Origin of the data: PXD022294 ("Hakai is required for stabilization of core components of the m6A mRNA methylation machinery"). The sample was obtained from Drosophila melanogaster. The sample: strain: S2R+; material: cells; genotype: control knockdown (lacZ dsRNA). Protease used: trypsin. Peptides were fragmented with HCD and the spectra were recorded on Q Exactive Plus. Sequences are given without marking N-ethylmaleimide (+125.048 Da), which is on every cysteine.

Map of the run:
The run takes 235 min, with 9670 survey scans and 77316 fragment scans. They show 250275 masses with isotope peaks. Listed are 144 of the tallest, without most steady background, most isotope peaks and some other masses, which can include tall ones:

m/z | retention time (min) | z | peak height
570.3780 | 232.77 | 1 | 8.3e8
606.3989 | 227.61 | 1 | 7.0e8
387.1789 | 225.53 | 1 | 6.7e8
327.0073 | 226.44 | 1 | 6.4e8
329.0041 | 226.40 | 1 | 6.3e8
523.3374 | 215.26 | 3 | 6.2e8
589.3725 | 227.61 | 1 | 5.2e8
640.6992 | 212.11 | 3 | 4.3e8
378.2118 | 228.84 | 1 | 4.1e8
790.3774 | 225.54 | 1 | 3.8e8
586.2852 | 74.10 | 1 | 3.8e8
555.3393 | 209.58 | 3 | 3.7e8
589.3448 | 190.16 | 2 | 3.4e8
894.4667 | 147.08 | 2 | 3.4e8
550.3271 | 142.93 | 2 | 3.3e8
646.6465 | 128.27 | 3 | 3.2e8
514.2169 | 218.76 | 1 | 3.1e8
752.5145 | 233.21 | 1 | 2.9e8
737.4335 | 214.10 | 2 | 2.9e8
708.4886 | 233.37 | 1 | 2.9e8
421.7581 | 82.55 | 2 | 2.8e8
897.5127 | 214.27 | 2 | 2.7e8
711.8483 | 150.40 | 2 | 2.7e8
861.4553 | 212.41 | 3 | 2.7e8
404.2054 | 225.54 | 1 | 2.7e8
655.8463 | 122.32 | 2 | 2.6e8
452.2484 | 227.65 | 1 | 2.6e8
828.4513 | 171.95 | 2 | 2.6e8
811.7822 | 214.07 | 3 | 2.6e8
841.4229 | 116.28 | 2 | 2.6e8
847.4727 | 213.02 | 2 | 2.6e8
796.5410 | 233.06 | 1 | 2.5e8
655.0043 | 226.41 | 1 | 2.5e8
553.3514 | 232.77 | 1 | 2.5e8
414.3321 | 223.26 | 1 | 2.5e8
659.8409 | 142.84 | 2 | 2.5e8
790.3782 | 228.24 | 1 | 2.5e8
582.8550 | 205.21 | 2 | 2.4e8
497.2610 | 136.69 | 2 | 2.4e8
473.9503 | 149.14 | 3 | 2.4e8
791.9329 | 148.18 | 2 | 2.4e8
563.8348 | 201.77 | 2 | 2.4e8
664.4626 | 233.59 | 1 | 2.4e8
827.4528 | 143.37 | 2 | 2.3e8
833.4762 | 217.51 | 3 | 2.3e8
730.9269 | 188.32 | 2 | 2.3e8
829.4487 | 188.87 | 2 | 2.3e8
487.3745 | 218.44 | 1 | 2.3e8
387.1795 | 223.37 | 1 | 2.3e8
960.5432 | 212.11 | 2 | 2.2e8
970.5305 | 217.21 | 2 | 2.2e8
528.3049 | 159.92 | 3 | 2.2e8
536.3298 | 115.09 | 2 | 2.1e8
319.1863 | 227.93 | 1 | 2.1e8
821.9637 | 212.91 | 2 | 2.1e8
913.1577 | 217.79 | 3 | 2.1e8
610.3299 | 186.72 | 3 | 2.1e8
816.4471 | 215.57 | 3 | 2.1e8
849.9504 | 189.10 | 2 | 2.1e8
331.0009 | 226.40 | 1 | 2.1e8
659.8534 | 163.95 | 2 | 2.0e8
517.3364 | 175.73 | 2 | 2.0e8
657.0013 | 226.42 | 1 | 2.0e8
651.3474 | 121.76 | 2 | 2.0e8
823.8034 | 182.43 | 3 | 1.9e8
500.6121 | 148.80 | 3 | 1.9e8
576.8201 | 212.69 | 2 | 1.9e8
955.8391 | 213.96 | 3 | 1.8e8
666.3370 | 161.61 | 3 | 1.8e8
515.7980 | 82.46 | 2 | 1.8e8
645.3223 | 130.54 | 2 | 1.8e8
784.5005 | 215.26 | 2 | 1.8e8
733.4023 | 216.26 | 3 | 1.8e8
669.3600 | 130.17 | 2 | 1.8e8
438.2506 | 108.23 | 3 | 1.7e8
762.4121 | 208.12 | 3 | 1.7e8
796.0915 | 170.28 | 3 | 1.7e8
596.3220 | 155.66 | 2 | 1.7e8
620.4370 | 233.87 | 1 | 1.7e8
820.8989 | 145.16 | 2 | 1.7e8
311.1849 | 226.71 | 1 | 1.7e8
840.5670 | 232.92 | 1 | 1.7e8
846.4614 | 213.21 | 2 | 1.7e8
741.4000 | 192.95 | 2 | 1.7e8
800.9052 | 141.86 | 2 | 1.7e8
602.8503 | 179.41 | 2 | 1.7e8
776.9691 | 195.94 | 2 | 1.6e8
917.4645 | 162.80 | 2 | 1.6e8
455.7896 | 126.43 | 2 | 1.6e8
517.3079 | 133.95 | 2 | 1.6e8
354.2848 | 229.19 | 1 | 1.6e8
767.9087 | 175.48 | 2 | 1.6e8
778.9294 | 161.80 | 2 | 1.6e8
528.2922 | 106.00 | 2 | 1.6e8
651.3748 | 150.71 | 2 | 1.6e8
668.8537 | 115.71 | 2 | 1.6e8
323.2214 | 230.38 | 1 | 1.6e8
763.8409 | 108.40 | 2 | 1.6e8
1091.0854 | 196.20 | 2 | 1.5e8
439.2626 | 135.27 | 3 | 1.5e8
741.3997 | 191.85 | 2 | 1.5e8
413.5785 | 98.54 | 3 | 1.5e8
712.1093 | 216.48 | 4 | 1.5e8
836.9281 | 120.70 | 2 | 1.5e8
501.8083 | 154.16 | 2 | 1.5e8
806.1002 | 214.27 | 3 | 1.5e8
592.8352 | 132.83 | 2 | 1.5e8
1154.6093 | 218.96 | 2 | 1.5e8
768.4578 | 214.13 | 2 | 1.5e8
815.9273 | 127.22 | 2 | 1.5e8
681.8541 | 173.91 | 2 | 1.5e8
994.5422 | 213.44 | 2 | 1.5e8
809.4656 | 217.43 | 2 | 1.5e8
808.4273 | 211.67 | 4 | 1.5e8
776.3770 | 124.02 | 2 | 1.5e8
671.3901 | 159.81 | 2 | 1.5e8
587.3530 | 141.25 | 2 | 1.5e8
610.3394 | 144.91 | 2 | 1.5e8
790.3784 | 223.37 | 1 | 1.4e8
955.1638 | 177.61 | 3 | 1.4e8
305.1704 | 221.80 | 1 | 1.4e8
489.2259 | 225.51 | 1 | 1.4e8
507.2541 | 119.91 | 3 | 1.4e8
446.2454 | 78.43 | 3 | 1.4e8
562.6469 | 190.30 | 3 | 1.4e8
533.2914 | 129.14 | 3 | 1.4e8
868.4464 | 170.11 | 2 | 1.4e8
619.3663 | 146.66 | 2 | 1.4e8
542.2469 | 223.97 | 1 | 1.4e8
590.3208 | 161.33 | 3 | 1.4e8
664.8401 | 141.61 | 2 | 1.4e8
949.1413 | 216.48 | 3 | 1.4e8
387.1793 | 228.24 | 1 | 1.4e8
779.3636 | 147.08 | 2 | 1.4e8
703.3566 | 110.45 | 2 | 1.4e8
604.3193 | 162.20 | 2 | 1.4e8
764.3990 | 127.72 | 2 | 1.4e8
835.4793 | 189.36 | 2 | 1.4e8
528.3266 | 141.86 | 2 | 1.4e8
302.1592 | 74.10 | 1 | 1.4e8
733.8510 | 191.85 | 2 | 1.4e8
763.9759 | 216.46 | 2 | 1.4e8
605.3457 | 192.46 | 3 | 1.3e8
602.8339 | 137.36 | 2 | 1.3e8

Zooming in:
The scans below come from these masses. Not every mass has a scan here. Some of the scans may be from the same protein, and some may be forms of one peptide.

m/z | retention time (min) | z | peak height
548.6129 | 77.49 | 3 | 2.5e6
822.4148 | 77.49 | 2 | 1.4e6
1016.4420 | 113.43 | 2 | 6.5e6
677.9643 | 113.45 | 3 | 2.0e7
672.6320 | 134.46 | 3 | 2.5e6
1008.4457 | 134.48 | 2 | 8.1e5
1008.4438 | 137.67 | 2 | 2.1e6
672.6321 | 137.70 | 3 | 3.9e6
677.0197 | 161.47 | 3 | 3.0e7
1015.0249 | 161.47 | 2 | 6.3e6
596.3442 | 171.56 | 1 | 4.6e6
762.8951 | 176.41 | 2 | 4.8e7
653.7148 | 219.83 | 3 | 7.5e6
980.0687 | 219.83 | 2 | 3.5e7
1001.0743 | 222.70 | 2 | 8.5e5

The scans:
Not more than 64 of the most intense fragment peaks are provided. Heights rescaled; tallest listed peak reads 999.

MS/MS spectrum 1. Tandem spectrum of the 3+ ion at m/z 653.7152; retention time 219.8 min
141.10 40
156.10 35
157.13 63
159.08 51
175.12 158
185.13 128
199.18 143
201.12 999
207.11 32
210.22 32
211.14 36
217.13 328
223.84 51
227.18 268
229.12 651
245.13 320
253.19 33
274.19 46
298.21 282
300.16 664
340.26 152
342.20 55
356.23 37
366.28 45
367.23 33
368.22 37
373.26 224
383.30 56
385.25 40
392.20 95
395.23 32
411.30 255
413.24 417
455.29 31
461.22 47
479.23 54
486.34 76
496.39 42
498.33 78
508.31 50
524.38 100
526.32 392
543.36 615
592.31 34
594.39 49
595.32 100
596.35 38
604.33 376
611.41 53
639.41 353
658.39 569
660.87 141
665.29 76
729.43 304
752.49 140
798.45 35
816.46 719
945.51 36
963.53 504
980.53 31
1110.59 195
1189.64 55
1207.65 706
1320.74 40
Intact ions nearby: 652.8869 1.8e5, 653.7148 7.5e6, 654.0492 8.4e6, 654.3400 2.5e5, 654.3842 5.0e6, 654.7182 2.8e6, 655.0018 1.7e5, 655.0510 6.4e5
Peptide matches: {"DIALLLLPFFSADGIVVR": "99%"}
Peak identities:
141.10 40 n/a
156.10 35 n/a
157.13 63 int(IA-28)
159.08 51 int(SA)
175.12 158 y1
185.13 128 int(IA)
199.18 143 int(LL-28)
201.12 999 a2
207.11 32 n/a
210.22 32 n/a
211.14 36 int(LP)
217.13 328 int(PF-28)
223.84 51 n/a
227.18 268 int(LL)
229.12 651 b2
245.13 320 int(PF)
253.19 33 n/a
274.19 46 y2
298.21 282 int(IAL)
300.16 664 b3
340.26 152 int(LLL)
342.20 55 n/a
356.23 37 y3-17
366.28 45 n/a
367.23 33 n/a
368.22 37 n/a
373.26 224 y3
383.30 56 n/a
385.25 40 a4
392.20 95 int(PFF)
395.23 32 b4-18
411.30 255 int(IALL)
413.24 417 b4
455.29 31 n/a
461.22 47 n/a
479.23 54 int(PFFS)
486.34 76 y4
496.39 42 n/a
498.33 78 a5
508.31 50 b5-18
524.38 100 n/a
526.32 392 b5
543.36 615 y5
592.31 34 n/a
594.39 49 n/a
595.32 100 y11-18^2
596.35 38 n/a
604.33 376 y11^2
611.41 53 a6
639.41 353 b6
658.39 569 y6
660.87 141 y12^2
665.29 76 int(PFFSAD)
729.43 304 y7
752.49 140 b7
798.45 35 y8-18
816.46 719 y8
945.51 36 y9-18
963.53 504 y9
980.53 31 n/a
1110.59 195 y10
1189.64 55 y11-18
1207.65 706 y11
1320.74 40 y12

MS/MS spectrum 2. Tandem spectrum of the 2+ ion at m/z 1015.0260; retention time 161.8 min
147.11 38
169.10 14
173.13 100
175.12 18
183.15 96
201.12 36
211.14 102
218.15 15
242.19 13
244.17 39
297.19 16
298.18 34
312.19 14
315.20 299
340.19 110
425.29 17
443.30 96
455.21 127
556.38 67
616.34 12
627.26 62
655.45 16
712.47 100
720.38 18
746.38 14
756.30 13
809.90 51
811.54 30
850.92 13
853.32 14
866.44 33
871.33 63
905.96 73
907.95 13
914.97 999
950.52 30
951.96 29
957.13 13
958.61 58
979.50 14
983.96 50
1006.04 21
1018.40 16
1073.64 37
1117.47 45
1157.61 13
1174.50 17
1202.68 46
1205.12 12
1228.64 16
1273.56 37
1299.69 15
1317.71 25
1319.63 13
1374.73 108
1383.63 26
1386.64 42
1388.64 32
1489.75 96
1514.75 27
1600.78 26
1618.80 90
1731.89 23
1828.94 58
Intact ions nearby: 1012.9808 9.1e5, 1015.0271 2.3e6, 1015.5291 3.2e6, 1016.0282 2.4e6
Peptide matches: {"SIPLEDGDEDFVGVIKPAK": "99%"}
Peak identities:
147.11 38 y1
169.10 14 int(PA)
173.13 100 a2
175.12 18 n/a
183.15 96 int(IP-28)
201.12 36 b2
211.14 102 int(IP)
218.15 15 y2
242.19 13 int(IK)
244.17 39 n/a
297.19 16 y3-18
298.18 34 b3
312.19 14 n/a
315.20 299 y3
340.19 110 int(PLE)
425.29 17 y4-18
443.30 96 y4
455.21 127 int(PLED)
556.38 67 y5
616.34 12 n/a
627.26 62 int(PLEDGD)
655.45 16 y6
712.47 100 y7
720.38 18 n/a
746.38 14 n/a
756.30 13 n/a
809.90 51 y15^2
811.54 30 y8
850.92 13 n/a
853.32 14 n/a
866.44 33 y16^2
871.33 63 n/a
905.96 73 y17-18^2
907.95 13 n/a
914.97 999 y17^2
950.52 30 n/a
951.96 29 n/a
957.13 13 n/a
958.61 58 y9
979.50 14 n/a
983.96 50 n/a
1006.04 21 n/a
1018.40 16 n/a
1073.64 37 y10
1117.47 45 n/a
1157.61 13 n/a
1174.50 17 n/a
1202.68 46 y11
1205.12 12 n/a
1228.64 16 n/a
1273.56 37 n/a
1299.69 15 y12-18
1317.71 25 y12
1319.63 13 n/a
1374.73 108 y13
1383.63 26 n/a
1386.64 42 n/a
1388.64 32 n/a
1489.75 96 y14
1514.75 27 n/a
1600.78 26 y15-18
1618.80 90 y15
1731.89 23 y16
1828.94 58 y17

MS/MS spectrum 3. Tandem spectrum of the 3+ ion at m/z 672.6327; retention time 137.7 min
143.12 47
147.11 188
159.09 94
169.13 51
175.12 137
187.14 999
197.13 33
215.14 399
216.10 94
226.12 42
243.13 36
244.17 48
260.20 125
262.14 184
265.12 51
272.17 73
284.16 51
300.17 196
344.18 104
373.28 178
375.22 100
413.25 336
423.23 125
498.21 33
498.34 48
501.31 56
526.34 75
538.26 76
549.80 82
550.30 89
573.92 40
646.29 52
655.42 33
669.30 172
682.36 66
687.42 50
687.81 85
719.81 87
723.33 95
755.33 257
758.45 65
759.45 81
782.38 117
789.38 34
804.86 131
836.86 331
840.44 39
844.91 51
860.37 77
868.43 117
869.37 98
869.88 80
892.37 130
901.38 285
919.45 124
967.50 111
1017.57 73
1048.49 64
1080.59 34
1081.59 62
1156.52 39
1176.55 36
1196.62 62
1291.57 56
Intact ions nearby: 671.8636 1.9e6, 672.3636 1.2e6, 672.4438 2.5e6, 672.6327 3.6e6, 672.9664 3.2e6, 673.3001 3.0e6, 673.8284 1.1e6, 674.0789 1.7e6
Peptide matches: {"TLEYAM(+15.99)DQEHIMDFTR": "99%"}
Peak identities:
143.12 47 n/a
147.11 188 n/a
159.09 94 n/a
169.13 51 n/a
175.12 137 y1
187.14 999 a2
197.13 33 b2-18
215.14 399 b2
216.10 94 n/a
226.12 42 n/a
243.13 36 int(LE)
244.17 48 n/a
260.20 125 n/a
262.14 184 n/a
265.12 51 n/a
272.17 73 n/a
284.16 51 n/a
300.17 196 n/a
344.18 104 b3
373.28 178 n/a
375.22 100 n/a
413.25 336 n/a
423.23 125 y3
498.21 33 n/a
498.34 48 n/a
501.31 56 n/a
526.34 75 n/a
538.26 76 y4
549.80 82 n/a
550.30 89 n/a
573.92 40 n/a
646.29 52 y10^2
655.42 33 n/a
669.30 172 y5
682.36 66 n/a
687.42 50 n/a
687.81 85 y11-64^2
719.81 87 y11^2
723.33 95 y12-64^2
755.33 257 y12^2
758.45 65 n/a
759.45 81 n/a
782.38 117 y6
789.38 34 n/a
804.86 131 y13-64^2
836.86 331 y13^2
840.44 39 n/a
844.91 51 n/a
860.37 77 n/a
868.43 117 n/a
869.37 98 n/a
869.88 80 n/a
892.37 130 y14-18^2
901.38 285 y14^2
919.45 124 y7
967.50 111 n/a
1017.57 73 n/a
1048.49 64 y8
1080.59 34 n/a
1081.59 62 n/a
1156.52 39 n/a
1176.55 36 y9
1196.62 62 n/a
1291.57 56 y10

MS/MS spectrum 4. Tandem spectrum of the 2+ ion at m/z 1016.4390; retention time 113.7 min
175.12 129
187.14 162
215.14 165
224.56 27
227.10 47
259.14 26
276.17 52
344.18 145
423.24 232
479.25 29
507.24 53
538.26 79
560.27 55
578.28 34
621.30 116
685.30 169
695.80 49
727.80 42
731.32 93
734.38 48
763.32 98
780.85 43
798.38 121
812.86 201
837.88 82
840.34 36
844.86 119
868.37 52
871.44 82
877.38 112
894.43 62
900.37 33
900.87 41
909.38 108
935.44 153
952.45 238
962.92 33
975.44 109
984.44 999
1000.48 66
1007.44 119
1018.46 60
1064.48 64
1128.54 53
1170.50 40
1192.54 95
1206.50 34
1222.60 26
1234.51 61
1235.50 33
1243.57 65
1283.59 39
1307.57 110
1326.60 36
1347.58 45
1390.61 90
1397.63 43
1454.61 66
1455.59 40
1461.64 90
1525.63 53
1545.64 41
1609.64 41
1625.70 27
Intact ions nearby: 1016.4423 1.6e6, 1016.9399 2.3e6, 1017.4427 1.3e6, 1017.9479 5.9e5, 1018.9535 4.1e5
Relative to scan 3, this peptide measures about 15.99 Da heavier. The peaks in common include scan 3's b2, b3, y1, y3 and y4. Shifted by that mass: that scan's y5 to 685.30, y6 to 798.38, y7 to 935.44, y8 to 1064.48, y9 to 1192.54.
Peptide matches: {"TLEYAM(+15.99)DQEHIM(+15.99)DFTR": "99%"}
Peak identities:
175.12 129 y1
187.14 162 a2
215.14 165 b2
224.56 27 n/a
227.10 47 n/a
259.14 26 y2-17
276.17 52 y2
344.18 145 b3
423.24 232 y3
479.25 29 a4
507.24 53 b4
538.26 79 y4
560.27 55 b5-18
578.28 34 b5
621.30 116 y5-64
685.30 169 y5
695.80 49 y11-64^2
727.80 42 y11^2
731.32 93 y12-64^2
734.38 48 y6-64
763.32 98 y12^2
780.85 43 n/a
798.38 121 y6
812.86 201 y13-64^2
837.88 82 n/a
840.34 36 b7
844.86 119 y13^2
868.37 52 n/a
871.44 82 y7-64
877.38 112 y14-64^2
894.43 62 n/a
900.37 33 y14-18^2
900.87 41 y14-17^2
909.38 108 y14^2
935.44 153 y7
952.45 238 n/a
962.92 33 n/a
975.44 109 n/a
984.44 999 precursor-64^2
1000.48 66 y8-64
1007.44 119 precursor-18^2
1018.46 60 n/a
1064.48 64 y8
1128.54 53 y9-64
1170.50 40 n/a
1192.54 95 y9
1206.50 34 a10
1222.60 26 n/a
1234.51 61 b10
1235.50 33 n/a
1243.57 65 y10-64
1283.59 39 b11-64
1307.57 110 y10
1326.60 36 n/a
1347.58 45 b11
1390.61 90 y11-64
1397.63 43 n/a
1454.61 66 y11
1455.59 40 n/a
1461.64 90 y12-64
1525.63 53 y12
1545.64 41 b13-64
1609.64 41 b13
1625.70 27 n/a

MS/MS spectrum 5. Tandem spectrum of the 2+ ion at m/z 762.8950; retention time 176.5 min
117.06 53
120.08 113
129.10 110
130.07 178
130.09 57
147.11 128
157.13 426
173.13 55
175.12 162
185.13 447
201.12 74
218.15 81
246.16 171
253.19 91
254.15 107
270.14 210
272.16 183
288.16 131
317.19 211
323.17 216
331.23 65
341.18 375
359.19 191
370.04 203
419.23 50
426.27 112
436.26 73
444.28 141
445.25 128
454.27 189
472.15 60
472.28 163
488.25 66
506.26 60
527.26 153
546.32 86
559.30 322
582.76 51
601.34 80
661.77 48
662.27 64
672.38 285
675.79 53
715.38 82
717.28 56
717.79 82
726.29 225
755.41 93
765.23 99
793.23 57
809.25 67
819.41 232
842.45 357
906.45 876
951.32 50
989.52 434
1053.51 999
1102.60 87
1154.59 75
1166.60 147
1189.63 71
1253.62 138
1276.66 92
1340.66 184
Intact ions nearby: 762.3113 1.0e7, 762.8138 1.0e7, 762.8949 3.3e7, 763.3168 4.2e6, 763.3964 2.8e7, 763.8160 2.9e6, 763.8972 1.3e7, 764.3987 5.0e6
Peptide matches: {"ALSSLFSM(+15.99)LNQAAR": "99%"}
Peak identities:
117.06 53 n/a
120.08 113 imm F
129.10 110 n/a
130.07 178 n/a
130.09 57 n/a
147.11 128 n/a
157.13 426 a2
173.13 55 int(LS-28)
175.12 162 y1
185.13 447 b2
201.12 74 int(LS)
218.15 81 n/a
246.16 171 y2
253.19 91 n/a
254.15 107 b3-18
270.14 210 int(LSS-18)
272.16 183 b3
288.16 131 int(LSS)
317.19 211 y3
323.17 216 n/a
331.23 65 n/a
341.18 375 b4-18
359.19 191 b4
370.04 203 n/a
419.23 50 n/a
426.27 112 n/a
436.26 73 n/a
444.28 141 a5
445.25 128 y4
454.27 189 b5-18
472.15 60 n/a
472.28 163 b5
488.25 66 n/a
506.26 60 n/a
527.26 153 y9^2
546.32 86 n/a
559.30 322 y5
582.76 51 n/a
601.34 80 b6-18
661.77 48 n/a
662.27 64 n/a
672.38 285 y6
675.79 53 n/a
715.38 82 n/a
717.28 56 n/a
717.79 82 n/a
726.29 225 n/a
755.41 93 y7-64
765.23 99 n/a
793.23 57 n/a
809.25 67 n/a
819.41 232 y7
842.45 357 y8-64
906.45 876 y8
951.32 50 n/a
989.52 434 y9-64
1053.51 999 y9
1102.60 87 y10-64
1154.59 75 n/a
1166.60 147 y10
1189.63 71 y11-64
1253.62 138 y11
1276.66 92 y12-64
1340.66 184 y12

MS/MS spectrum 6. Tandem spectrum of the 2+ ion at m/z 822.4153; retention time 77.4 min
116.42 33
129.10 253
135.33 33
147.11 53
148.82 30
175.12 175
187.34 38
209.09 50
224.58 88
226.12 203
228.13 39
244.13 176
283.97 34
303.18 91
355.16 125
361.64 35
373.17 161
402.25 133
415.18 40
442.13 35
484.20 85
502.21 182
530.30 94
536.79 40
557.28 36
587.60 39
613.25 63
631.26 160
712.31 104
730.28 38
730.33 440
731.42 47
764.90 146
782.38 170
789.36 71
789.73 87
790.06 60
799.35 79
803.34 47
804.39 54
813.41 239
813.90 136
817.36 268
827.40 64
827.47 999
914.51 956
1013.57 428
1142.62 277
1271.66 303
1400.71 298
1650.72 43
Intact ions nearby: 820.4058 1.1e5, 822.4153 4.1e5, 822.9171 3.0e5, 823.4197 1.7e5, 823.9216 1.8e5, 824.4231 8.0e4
Peptide matches: {"DKEEEVSPSLQVQR": "99%"}
Peak identities:
116.42 33 n/a
129.10 253 n/a
135.33 33 n/a
147.11 53 n/a
148.82 30 n/a
175.12 175 y1
187.34 38 n/a
209.09 50 n/a
224.58 88 n/a
226.12 203 b2-18
228.13 39 int(QV)
244.13 176 b2
283.97 34 n/a
303.18 91 y2
355.16 125 b3-18
361.64 35 n/a
373.17 161 b3
402.25 133 y3
415.18 40 n/a
442.13 35 n/a
484.20 85 b4-18
502.21 182 b4
530.30 94 y4
536.79 40 n/a
557.28 36 n/a
587.60 39 n/a
613.25 63 b5-18
631.26 160 b5
712.31 104 b6-18
730.28 38 n/a
730.33 440 b6
731.42 47 n/a
764.90 146 y13^2
782.38 170 n/a
789.36 71 a7
789.73 87 n/a
790.06 60 n/a
799.35 79 b7-18
803.34 47 n/a
804.39 54 n/a
813.41 239 precursor-18^2
813.90 136 precursor-17^2
817.36 268 b7
827.40 64 n/a
827.47 999 y7
914.51 956 y8
1013.57 428 y9
1142.62 277 y10
1271.66 303 y11
1400.71 298 y12
1650.72 43 n/a

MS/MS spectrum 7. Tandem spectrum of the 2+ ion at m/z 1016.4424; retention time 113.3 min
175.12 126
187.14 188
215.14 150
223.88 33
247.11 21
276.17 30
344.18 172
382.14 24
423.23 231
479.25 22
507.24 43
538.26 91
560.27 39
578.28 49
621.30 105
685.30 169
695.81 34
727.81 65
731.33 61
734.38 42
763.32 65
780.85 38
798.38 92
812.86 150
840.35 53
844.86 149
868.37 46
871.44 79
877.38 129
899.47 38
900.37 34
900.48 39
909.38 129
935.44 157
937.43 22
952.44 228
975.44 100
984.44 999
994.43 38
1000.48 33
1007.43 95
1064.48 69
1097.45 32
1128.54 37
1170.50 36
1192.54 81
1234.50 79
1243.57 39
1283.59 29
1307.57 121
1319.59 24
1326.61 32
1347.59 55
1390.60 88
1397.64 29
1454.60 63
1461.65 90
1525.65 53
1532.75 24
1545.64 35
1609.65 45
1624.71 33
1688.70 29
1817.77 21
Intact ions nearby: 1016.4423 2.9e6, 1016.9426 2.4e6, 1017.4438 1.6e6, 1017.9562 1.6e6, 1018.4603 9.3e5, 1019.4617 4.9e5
Same precursor as scan 4 and at about the same time. Shared peaks include that scan's y9, y10, y11, y11^2, y12, y12^2, y13^2 and y14^2.
Peptide matches: {"TLEYAM(+15.99)DQEHIM(+15.99)DFTR": "99%"}
Peak identities:
175.12 126 y1
187.14 188 a2
215.14 150 b2
223.88 33 n/a
247.11 21 n/a
276.17 30 y2
344.18 172 b3
382.14 24 int(YAM(+15.99))
423.23 231 y3
479.25 22 a4
507.24 43 b4
538.26 91 y4
560.27 39 b5-18
578.28 49 b5
621.30 105 y5-64
685.30 169 y5
695.81 34 y11-64^2
727.81 65 y11^2
731.33 61 y12-64^2
734.38 42 y6-64
763.32 65 y12^2
780.85 38 n/a
798.38 92 y6
812.86 150 y13-64^2
840.35 53 b7
844.86 149 y13^2
868.37 46 n/a
871.44 79 y7-64
877.38 129 y14-64^2
899.47 38 n/a
900.37 34 y14-18^2
900.48 39 n/a
909.38 129 y14^2
935.44 157 y7
937.43 22 n/a
952.44 228 n/a
975.44 100 n/a
984.44 999 precursor-64^2
994.43 38 n/a
1000.48 33 y8-64
1007.43 95 precursor-18^2
1064.48 69 y8
1097.45 32 b9
1128.54 37 y9-64
1170.50 36 b10-64
1192.54 81 y9
1234.50 79 b10
1243.57 39 y10-64
1283.59 29 b11-64
1307.57 121 y10
1319.59 24 a11
1326.61 32 n/a
1347.59 55 b11
1390.60 88 y11-64
1397.64 29 n/a
1454.60 63 y11
1461.65 90 y12-64
1525.65 53 y12
1532.75 24 n/a
1545.64 35 b13-64
1609.65 45 b13
1624.71 33 y13-64
1688.70 29 y13
1817.77 21 n/a

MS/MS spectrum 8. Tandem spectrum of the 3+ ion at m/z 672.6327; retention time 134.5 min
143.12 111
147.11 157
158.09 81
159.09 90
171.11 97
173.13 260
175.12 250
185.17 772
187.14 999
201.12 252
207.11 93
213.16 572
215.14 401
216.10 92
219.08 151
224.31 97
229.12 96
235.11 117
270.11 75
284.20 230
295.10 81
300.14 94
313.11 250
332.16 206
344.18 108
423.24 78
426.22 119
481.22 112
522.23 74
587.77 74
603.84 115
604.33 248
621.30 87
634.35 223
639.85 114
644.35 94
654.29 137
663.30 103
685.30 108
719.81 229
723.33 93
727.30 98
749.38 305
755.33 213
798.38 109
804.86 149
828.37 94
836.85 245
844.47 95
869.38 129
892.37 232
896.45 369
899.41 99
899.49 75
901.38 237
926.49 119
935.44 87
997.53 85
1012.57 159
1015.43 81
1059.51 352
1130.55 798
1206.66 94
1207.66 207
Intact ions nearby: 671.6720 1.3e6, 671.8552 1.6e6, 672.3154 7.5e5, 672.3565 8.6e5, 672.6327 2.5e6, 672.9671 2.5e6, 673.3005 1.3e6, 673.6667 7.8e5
The same precursor as scan 3, but 3 min earlier. A modification may sit on another residue here, which would move the fragments between the two sites. Recurring here: that scan's b2, b3, y1, y3, y11^2, y12^2, y13^2 and y14^2.
Peptide matches: {"TLEYAMDQEHIM(+15.99)DFTR": "99%"}
Peak identities:
143.12 111 n/a
147.11 157 n/a
158.09 81 y1-17
159.09 90 n/a
171.11 97 n/a
173.13 260 n/a
175.12 250 y1
185.17 772 n/a
187.14 999 a2
201.12 252 n/a
207.11 93 n/a
213.16 572 n/a
215.14 401 b2
216.10 92 n/a
219.08 151 n/a
224.31 97 n/a
229.12 96 n/a
235.11 117 n/a
270.11 75 n/a
284.20 230 n/a
295.10 81 n/a
300.14 94 n/a
313.11 250 n/a
332.16 206 n/a
344.18 108 b3
423.24 78 y3
426.22 119 n/a
481.22 112 n/a
522.23 74 n/a
587.77 74 y9-18^2
603.84 115 n/a
604.33 248 n/a
621.30 87 y5-64
634.35 223 n/a
639.85 114 n/a
644.35 94 n/a
654.29 137 y10^2
663.30 103 n/a
685.30 108 y5
719.81 229 y11^2
723.33 93 y12-64^2
727.30 98 n/a
749.38 305 n/a
755.33 213 y12^2
798.38 109 y6
804.86 149 y13-64^2
828.37 94 n/a
836.85 245 y13^2
844.47 95 n/a
869.38 129 y14-64^2
892.37 232 y14-18^2
896.45 369 n/a
899.41 99 n/a
899.49 75 n/a
901.38 237 y14^2
926.49 119 n/a
935.44 87 y7
997.53 85 n/a
1012.57 159 n/a
1015.43 81 n/a
1059.51 352 n/a
1130.55 798 n/a
1206.66 94 n/a
1207.66 207 n/a
Further peaks fit a co-eluting peptide: VIAYFDGTTLSR (2+, m/z 671.85): 213.16 = b2, 284.20 = b3, 634.35 = y6, 749.38 = y7, 896.45 = y8, 1059.51 = y9, 1130.55 = y10

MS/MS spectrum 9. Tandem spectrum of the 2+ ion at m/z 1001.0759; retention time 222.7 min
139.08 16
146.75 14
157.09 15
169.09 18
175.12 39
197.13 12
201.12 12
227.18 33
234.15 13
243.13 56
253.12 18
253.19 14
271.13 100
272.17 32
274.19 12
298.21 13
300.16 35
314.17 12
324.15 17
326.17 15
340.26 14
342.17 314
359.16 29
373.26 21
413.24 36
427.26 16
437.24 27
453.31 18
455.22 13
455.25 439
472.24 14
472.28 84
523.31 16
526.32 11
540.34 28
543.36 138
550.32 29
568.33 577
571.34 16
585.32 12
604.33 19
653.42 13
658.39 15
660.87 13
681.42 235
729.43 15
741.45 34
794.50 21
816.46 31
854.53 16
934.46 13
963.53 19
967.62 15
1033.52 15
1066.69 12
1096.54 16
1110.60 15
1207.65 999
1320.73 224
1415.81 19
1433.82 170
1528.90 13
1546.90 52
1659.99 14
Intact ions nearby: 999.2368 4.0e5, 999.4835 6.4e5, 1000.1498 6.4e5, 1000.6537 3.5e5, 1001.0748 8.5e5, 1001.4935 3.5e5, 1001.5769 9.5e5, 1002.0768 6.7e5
Against scan 1, the neutral mass is about 42.01 Da heavier. Shared peaks include scan 1's y7, y8, y9, y10, y11, y11^2, y12 and y12^2. Moved by the same mass: that scan's b2 to 271.13, b3 to 342.17, b4 to 455.25, b5 to 568.33, b6 to 681.42.
Peptide matches: {"(+42.01)-DIALLLLPFFSADGIVVR": "85%"}
Peak identities:
139.08 16 n/a
146.75 14 n/a
157.09 15 n/a
169.09 18 n/a
175.12 39 y1
197.13 12 n/a
201.12 12 n/a
227.18 33 int(LL)
234.15 13 n/a
243.13 56 a2
253.12 18 b2-18
253.19 14 n/a
271.13 100 b2
272.17 32 n/a
274.19 12 y2
298.21 13 int(IAL)
300.16 35 n/a
314.17 12 a3
324.15 17 b3-18
326.17 15 n/a
340.26 14 int(LLL)
342.17 314 b3
359.16 29 n/a
373.26 21 y3
413.24 36 n/a
427.26 16 a4
437.24 27 b4-18
453.31 18 n/a
455.22 13 n/a
455.25 439 b4
472.24 14 n/a
472.28 84 n/a
523.31 16 n/a
526.32 11 n/a
540.34 28 a5
543.36 138 y5
550.32 29 b5-18
568.33 577 b5
571.34 16 n/a
585.32 12 n/a
604.33 19 y11^2
653.42 13 a6
658.39 15 y6
660.87 13 y12^2
681.42 235 b6
729.43 15 y7
741.45 34 n/a
794.50 21 b7
816.46 31 y8
854.53 16 n/a
934.46 13 n/a
963.53 19 y9
967.62 15 n/a
1033.52 15 n/a
1066.69 12 n/a
1096.54 16 n/a
1110.60 15 y10
1207.65 999 y11
1320.73 224 y12
1415.81 19 y13-18
1433.82 170 y13
1528.90 13 y14-18
1546.90 52 y14
1659.99 14 y15

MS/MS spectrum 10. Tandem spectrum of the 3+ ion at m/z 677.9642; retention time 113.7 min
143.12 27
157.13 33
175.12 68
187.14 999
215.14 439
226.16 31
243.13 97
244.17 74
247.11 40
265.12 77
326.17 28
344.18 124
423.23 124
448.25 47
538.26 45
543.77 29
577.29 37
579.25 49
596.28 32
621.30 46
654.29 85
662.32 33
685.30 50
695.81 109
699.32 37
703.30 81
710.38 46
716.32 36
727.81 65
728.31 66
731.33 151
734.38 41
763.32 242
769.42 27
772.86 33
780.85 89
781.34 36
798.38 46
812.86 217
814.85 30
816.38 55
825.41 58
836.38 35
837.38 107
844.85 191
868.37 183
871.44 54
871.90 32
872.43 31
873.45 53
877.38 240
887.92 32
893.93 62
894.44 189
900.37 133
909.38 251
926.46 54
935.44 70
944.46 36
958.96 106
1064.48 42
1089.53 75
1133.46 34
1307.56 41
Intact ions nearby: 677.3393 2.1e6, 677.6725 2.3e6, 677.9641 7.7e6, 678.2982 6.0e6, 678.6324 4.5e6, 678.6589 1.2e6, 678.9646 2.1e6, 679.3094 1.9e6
Same neutral mass as scan 7, in a different charge state and at about the same time. Shared peaks include that scan's y6, y7, y8, y10, y11^2, y12^2, y13^2 and y14^2.
Peptide matches: {"TLEYAM(+15.99)DQEHIM(+15.99)DFTR": "99%"}
Peak identities:
143.12 27 n/a
157.13 33 n/a
175.12 68 y1
187.14 999 a2
215.14 439 b2
226.16 31 n/a
243.13 97 int(LE)
244.17 74 n/a
247.11 40 n/a
265.12 77 n/a
326.17 28 b3-18
344.18 124 b3
423.23 124 y3
448.25 47 n/a
538.26 45 y4
543.77 29 n/a
577.29 37 n/a
579.25 49 n/a
596.28 32 n/a
621.30 46 y5-64
654.29 85 y10^2
662.32 33 n/a
685.30 50 y5
695.81 109 y11-64^2
699.32 37 n/a
703.30 81 n/a
710.38 46 n/a
716.32 36 n/a
727.81 65 y11^2
728.31 66 y11^2 iso1
731.33 151 y12-64^2
734.38 41 y6-64
763.32 242 y12^2
769.42 27 n/a
772.86 33 n/a
780.85 89 n/a
781.34 36 n/a
798.38 46 y6
812.86 217 y13-64^2
814.85 30 n/a
816.38 55 n/a
825.41 58 n/a
836.38 35 n/a
837.38 107 n/a
844.85 191 y13^2
868.37 183 n/a
871.44 54 y7-64
871.90 32 n/a
872.43 31 n/a
873.45 53 n/a
877.38 240 y14-64^2
887.92 32 n/a
893.93 62 n/a
894.44 189 n/a
900.37 133 y14-18^2
909.38 251 y14^2
926.46 54 n/a
935.44 70 y7
944.46 36 n/a
958.96 106 n/a
1064.48 42 y8
1089.53 75 n/a
1133.46 34 n/a
1307.56 41 y10

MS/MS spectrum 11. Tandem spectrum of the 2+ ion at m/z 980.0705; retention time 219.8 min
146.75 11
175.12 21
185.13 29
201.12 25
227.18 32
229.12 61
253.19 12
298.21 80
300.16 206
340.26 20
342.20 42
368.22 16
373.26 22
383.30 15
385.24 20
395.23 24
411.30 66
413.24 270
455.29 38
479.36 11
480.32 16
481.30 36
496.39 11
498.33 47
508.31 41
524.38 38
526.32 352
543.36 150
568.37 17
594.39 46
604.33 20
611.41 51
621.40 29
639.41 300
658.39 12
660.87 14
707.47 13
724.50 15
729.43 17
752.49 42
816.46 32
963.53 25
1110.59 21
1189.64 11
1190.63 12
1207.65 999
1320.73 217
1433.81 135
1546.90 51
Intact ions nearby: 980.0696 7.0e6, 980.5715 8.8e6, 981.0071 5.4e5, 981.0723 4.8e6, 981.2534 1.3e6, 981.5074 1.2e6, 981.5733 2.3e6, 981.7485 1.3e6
The same neutral mass as scan 1, in a different charge state and at about the same time. The peaks in common include scan 1's y7, y8, y9, y10, y11, y11^2, y12 and y12^2.
Peptide matches: {"DIALLLLPFFSADGIVVR": "99%"}
Peak identities:
146.75 11 n/a
175.12 21 y1
185.13 29 int(IA)
201.12 25 a2
227.18 32 int(LL)
229.12 61 b2
253.19 12 n/a
298.21 80 int(IAL)
300.16 206 b3
340.26 20 int(LLL)
342.20 42 n/a
368.22 16 n/a
373.26 22 y3
383.30 15 n/a
385.24 20 a4
395.23 24 b4-18
411.30 66 int(IALL)
413.24 270 b4
455.29 38 n/a
479.36 11 n/a
480.32 16 n/a
481.30 36 n/a
496.39 11 n/a
498.33 47 a5
508.31 41 b5-18
524.38 38 n/a
526.32 352 b5
543.36 150 y5
568.37 17 n/a
594.39 46 n/a
604.33 20 y11^2
611.41 51 a6
621.40 29 b6-18
639.41 300 b6
658.39 12 y6
660.87 14 y12^2
707.47 13 n/a
724.50 15 a7
729.43 17 y7
752.49 42 b7
816.46 32 y8
963.53 25 y9
1110.59 21 y10
1189.64 11 y11-18
1190.63 12 y11-17
1207.65 999 y11
1320.73 217 y12
1433.81 135 y13
1546.90 51 y14

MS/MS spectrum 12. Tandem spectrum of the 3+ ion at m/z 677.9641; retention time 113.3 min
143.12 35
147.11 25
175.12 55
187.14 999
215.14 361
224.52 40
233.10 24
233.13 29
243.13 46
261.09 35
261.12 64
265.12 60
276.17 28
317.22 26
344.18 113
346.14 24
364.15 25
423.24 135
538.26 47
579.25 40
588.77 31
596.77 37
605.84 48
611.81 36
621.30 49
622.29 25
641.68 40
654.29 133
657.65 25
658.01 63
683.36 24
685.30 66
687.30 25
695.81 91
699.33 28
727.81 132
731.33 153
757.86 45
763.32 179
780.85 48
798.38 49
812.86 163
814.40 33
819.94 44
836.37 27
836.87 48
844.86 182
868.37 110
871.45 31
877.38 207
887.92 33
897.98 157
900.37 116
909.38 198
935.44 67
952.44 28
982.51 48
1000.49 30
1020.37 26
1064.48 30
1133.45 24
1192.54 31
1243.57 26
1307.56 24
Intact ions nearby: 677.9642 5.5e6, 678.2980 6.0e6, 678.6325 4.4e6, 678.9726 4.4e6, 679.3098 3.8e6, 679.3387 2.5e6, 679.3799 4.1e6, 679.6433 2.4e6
The same neutral mass as scan 7, in a different charge state and at about the same time. The peaks in common include that scan's y6, y7, y8, y9, y11^2, y12^2, y13^2 and y14^2.
Peptide matches: {"TLEYAM(+15.99)DQEHIM(+15.99)DFTR": "99%"}
Peak identities:
143.12 35 n/a
147.11 25 n/a
175.12 55 y1
187.14 999 a2
215.14 361 b2
224.52 40 n/a
233.10 24 n/a
233.13 29 n/a
243.13 46 int(LE)
261.09 35 n/a
261.12 64 y4-17^2
265.12 60 n/a
276.17 28 y2
317.22 26 n/a
344.18 113 b3
346.14 24 int(EYA-18)
364.15 25 int(EYA)
423.24 135 y3
538.26 47 y4
579.25 40 n/a
588.77 31 n/a
596.77 37 y9^2
605.84 48 n/a
611.81 36 n/a
621.30 49 y5-64
622.29 25 y10-64^2
641.68 40 n/a
654.29 133 y10^2
657.65 25 n/a
658.01 63 n/a
683.36 24 n/a
685.30 66 y5
687.30 25 n/a
695.81 91 y11-64^2
699.33 28 n/a
727.81 132 y11^2
731.33 153 y12-64^2
757.86 45 n/a
763.32 179 y12^2
780.85 48 n/a
798.38 49 y6
812.86 163 y13-64^2
814.40 33 n/a
819.94 44 n/a
836.37 27 n/a
836.87 48 n/a
844.86 182 y13^2
868.37 110 n/a
871.45 31 y7-64
877.38 207 y14-64^2
887.92 33 n/a
897.98 157 n/a
900.37 116 y14-18^2
909.38 198 y14^2
935.44 67 y7
952.44 28 n/a
982.51 48 n/a
1000.49 30 y8-64
1020.37 26 n/a
1064.48 30 y8
1133.45 24 n/a
1192.54 31 y9
1243.57 26 y10-64
1307.56 24 n/a

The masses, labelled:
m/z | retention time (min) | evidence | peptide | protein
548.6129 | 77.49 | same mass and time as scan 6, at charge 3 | DKEEEVSPSLQVQR | Dhc64C
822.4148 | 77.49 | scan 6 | DKEEEVSPSLQVQR | Dhc64C
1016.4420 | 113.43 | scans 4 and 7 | TLEYAM(+15.99)DQEHIM(+15.99)DFTR | Dhc64C
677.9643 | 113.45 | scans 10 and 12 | TLEYAM(+15.99)DQEHIM(+15.99)DFTR | Dhc64C
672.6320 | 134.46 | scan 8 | TLEYAMDQEHIM(+15.99)DFTR | Dhc64C
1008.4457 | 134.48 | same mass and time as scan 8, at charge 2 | TLEYAMDQEHIM(+15.99)DFTR | Dhc64C
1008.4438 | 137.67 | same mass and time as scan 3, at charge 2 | TLEYAM(+15.99)DQEHIMDFTR | Dhc64C
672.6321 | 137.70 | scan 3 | TLEYAM(+15.99)DQEHIMDFTR | Dhc64C
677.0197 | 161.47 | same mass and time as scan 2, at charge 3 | SIPLEDGDEDFVGVIKPAK | Dhc64C
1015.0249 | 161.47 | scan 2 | SIPLEDGDEDFVGVIKPAK | Dhc64C
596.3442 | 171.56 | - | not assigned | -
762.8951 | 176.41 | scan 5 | ALSSLFSM(+15.99)LNQAAR | Dhc64C
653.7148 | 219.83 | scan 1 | DIALLLLPFFSADGIVVR | Dhc64C
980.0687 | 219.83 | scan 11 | DIALLLLPFFSADGIVVR | Dhc64C
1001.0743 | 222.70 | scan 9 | (+42.01)-DIALLLLPFFSADGIVVR | Dhc64C

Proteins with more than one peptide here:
- Scans 1, 2, 3, 4, 5, 6, 7, 8, 9, 10, 11 and 12: 5 peptides of Dynein heavy chain, cytoplasmic (Dhc64C, P37276). These scans cover residues 2370-2436 and 2439-2452 of its 4639 residues.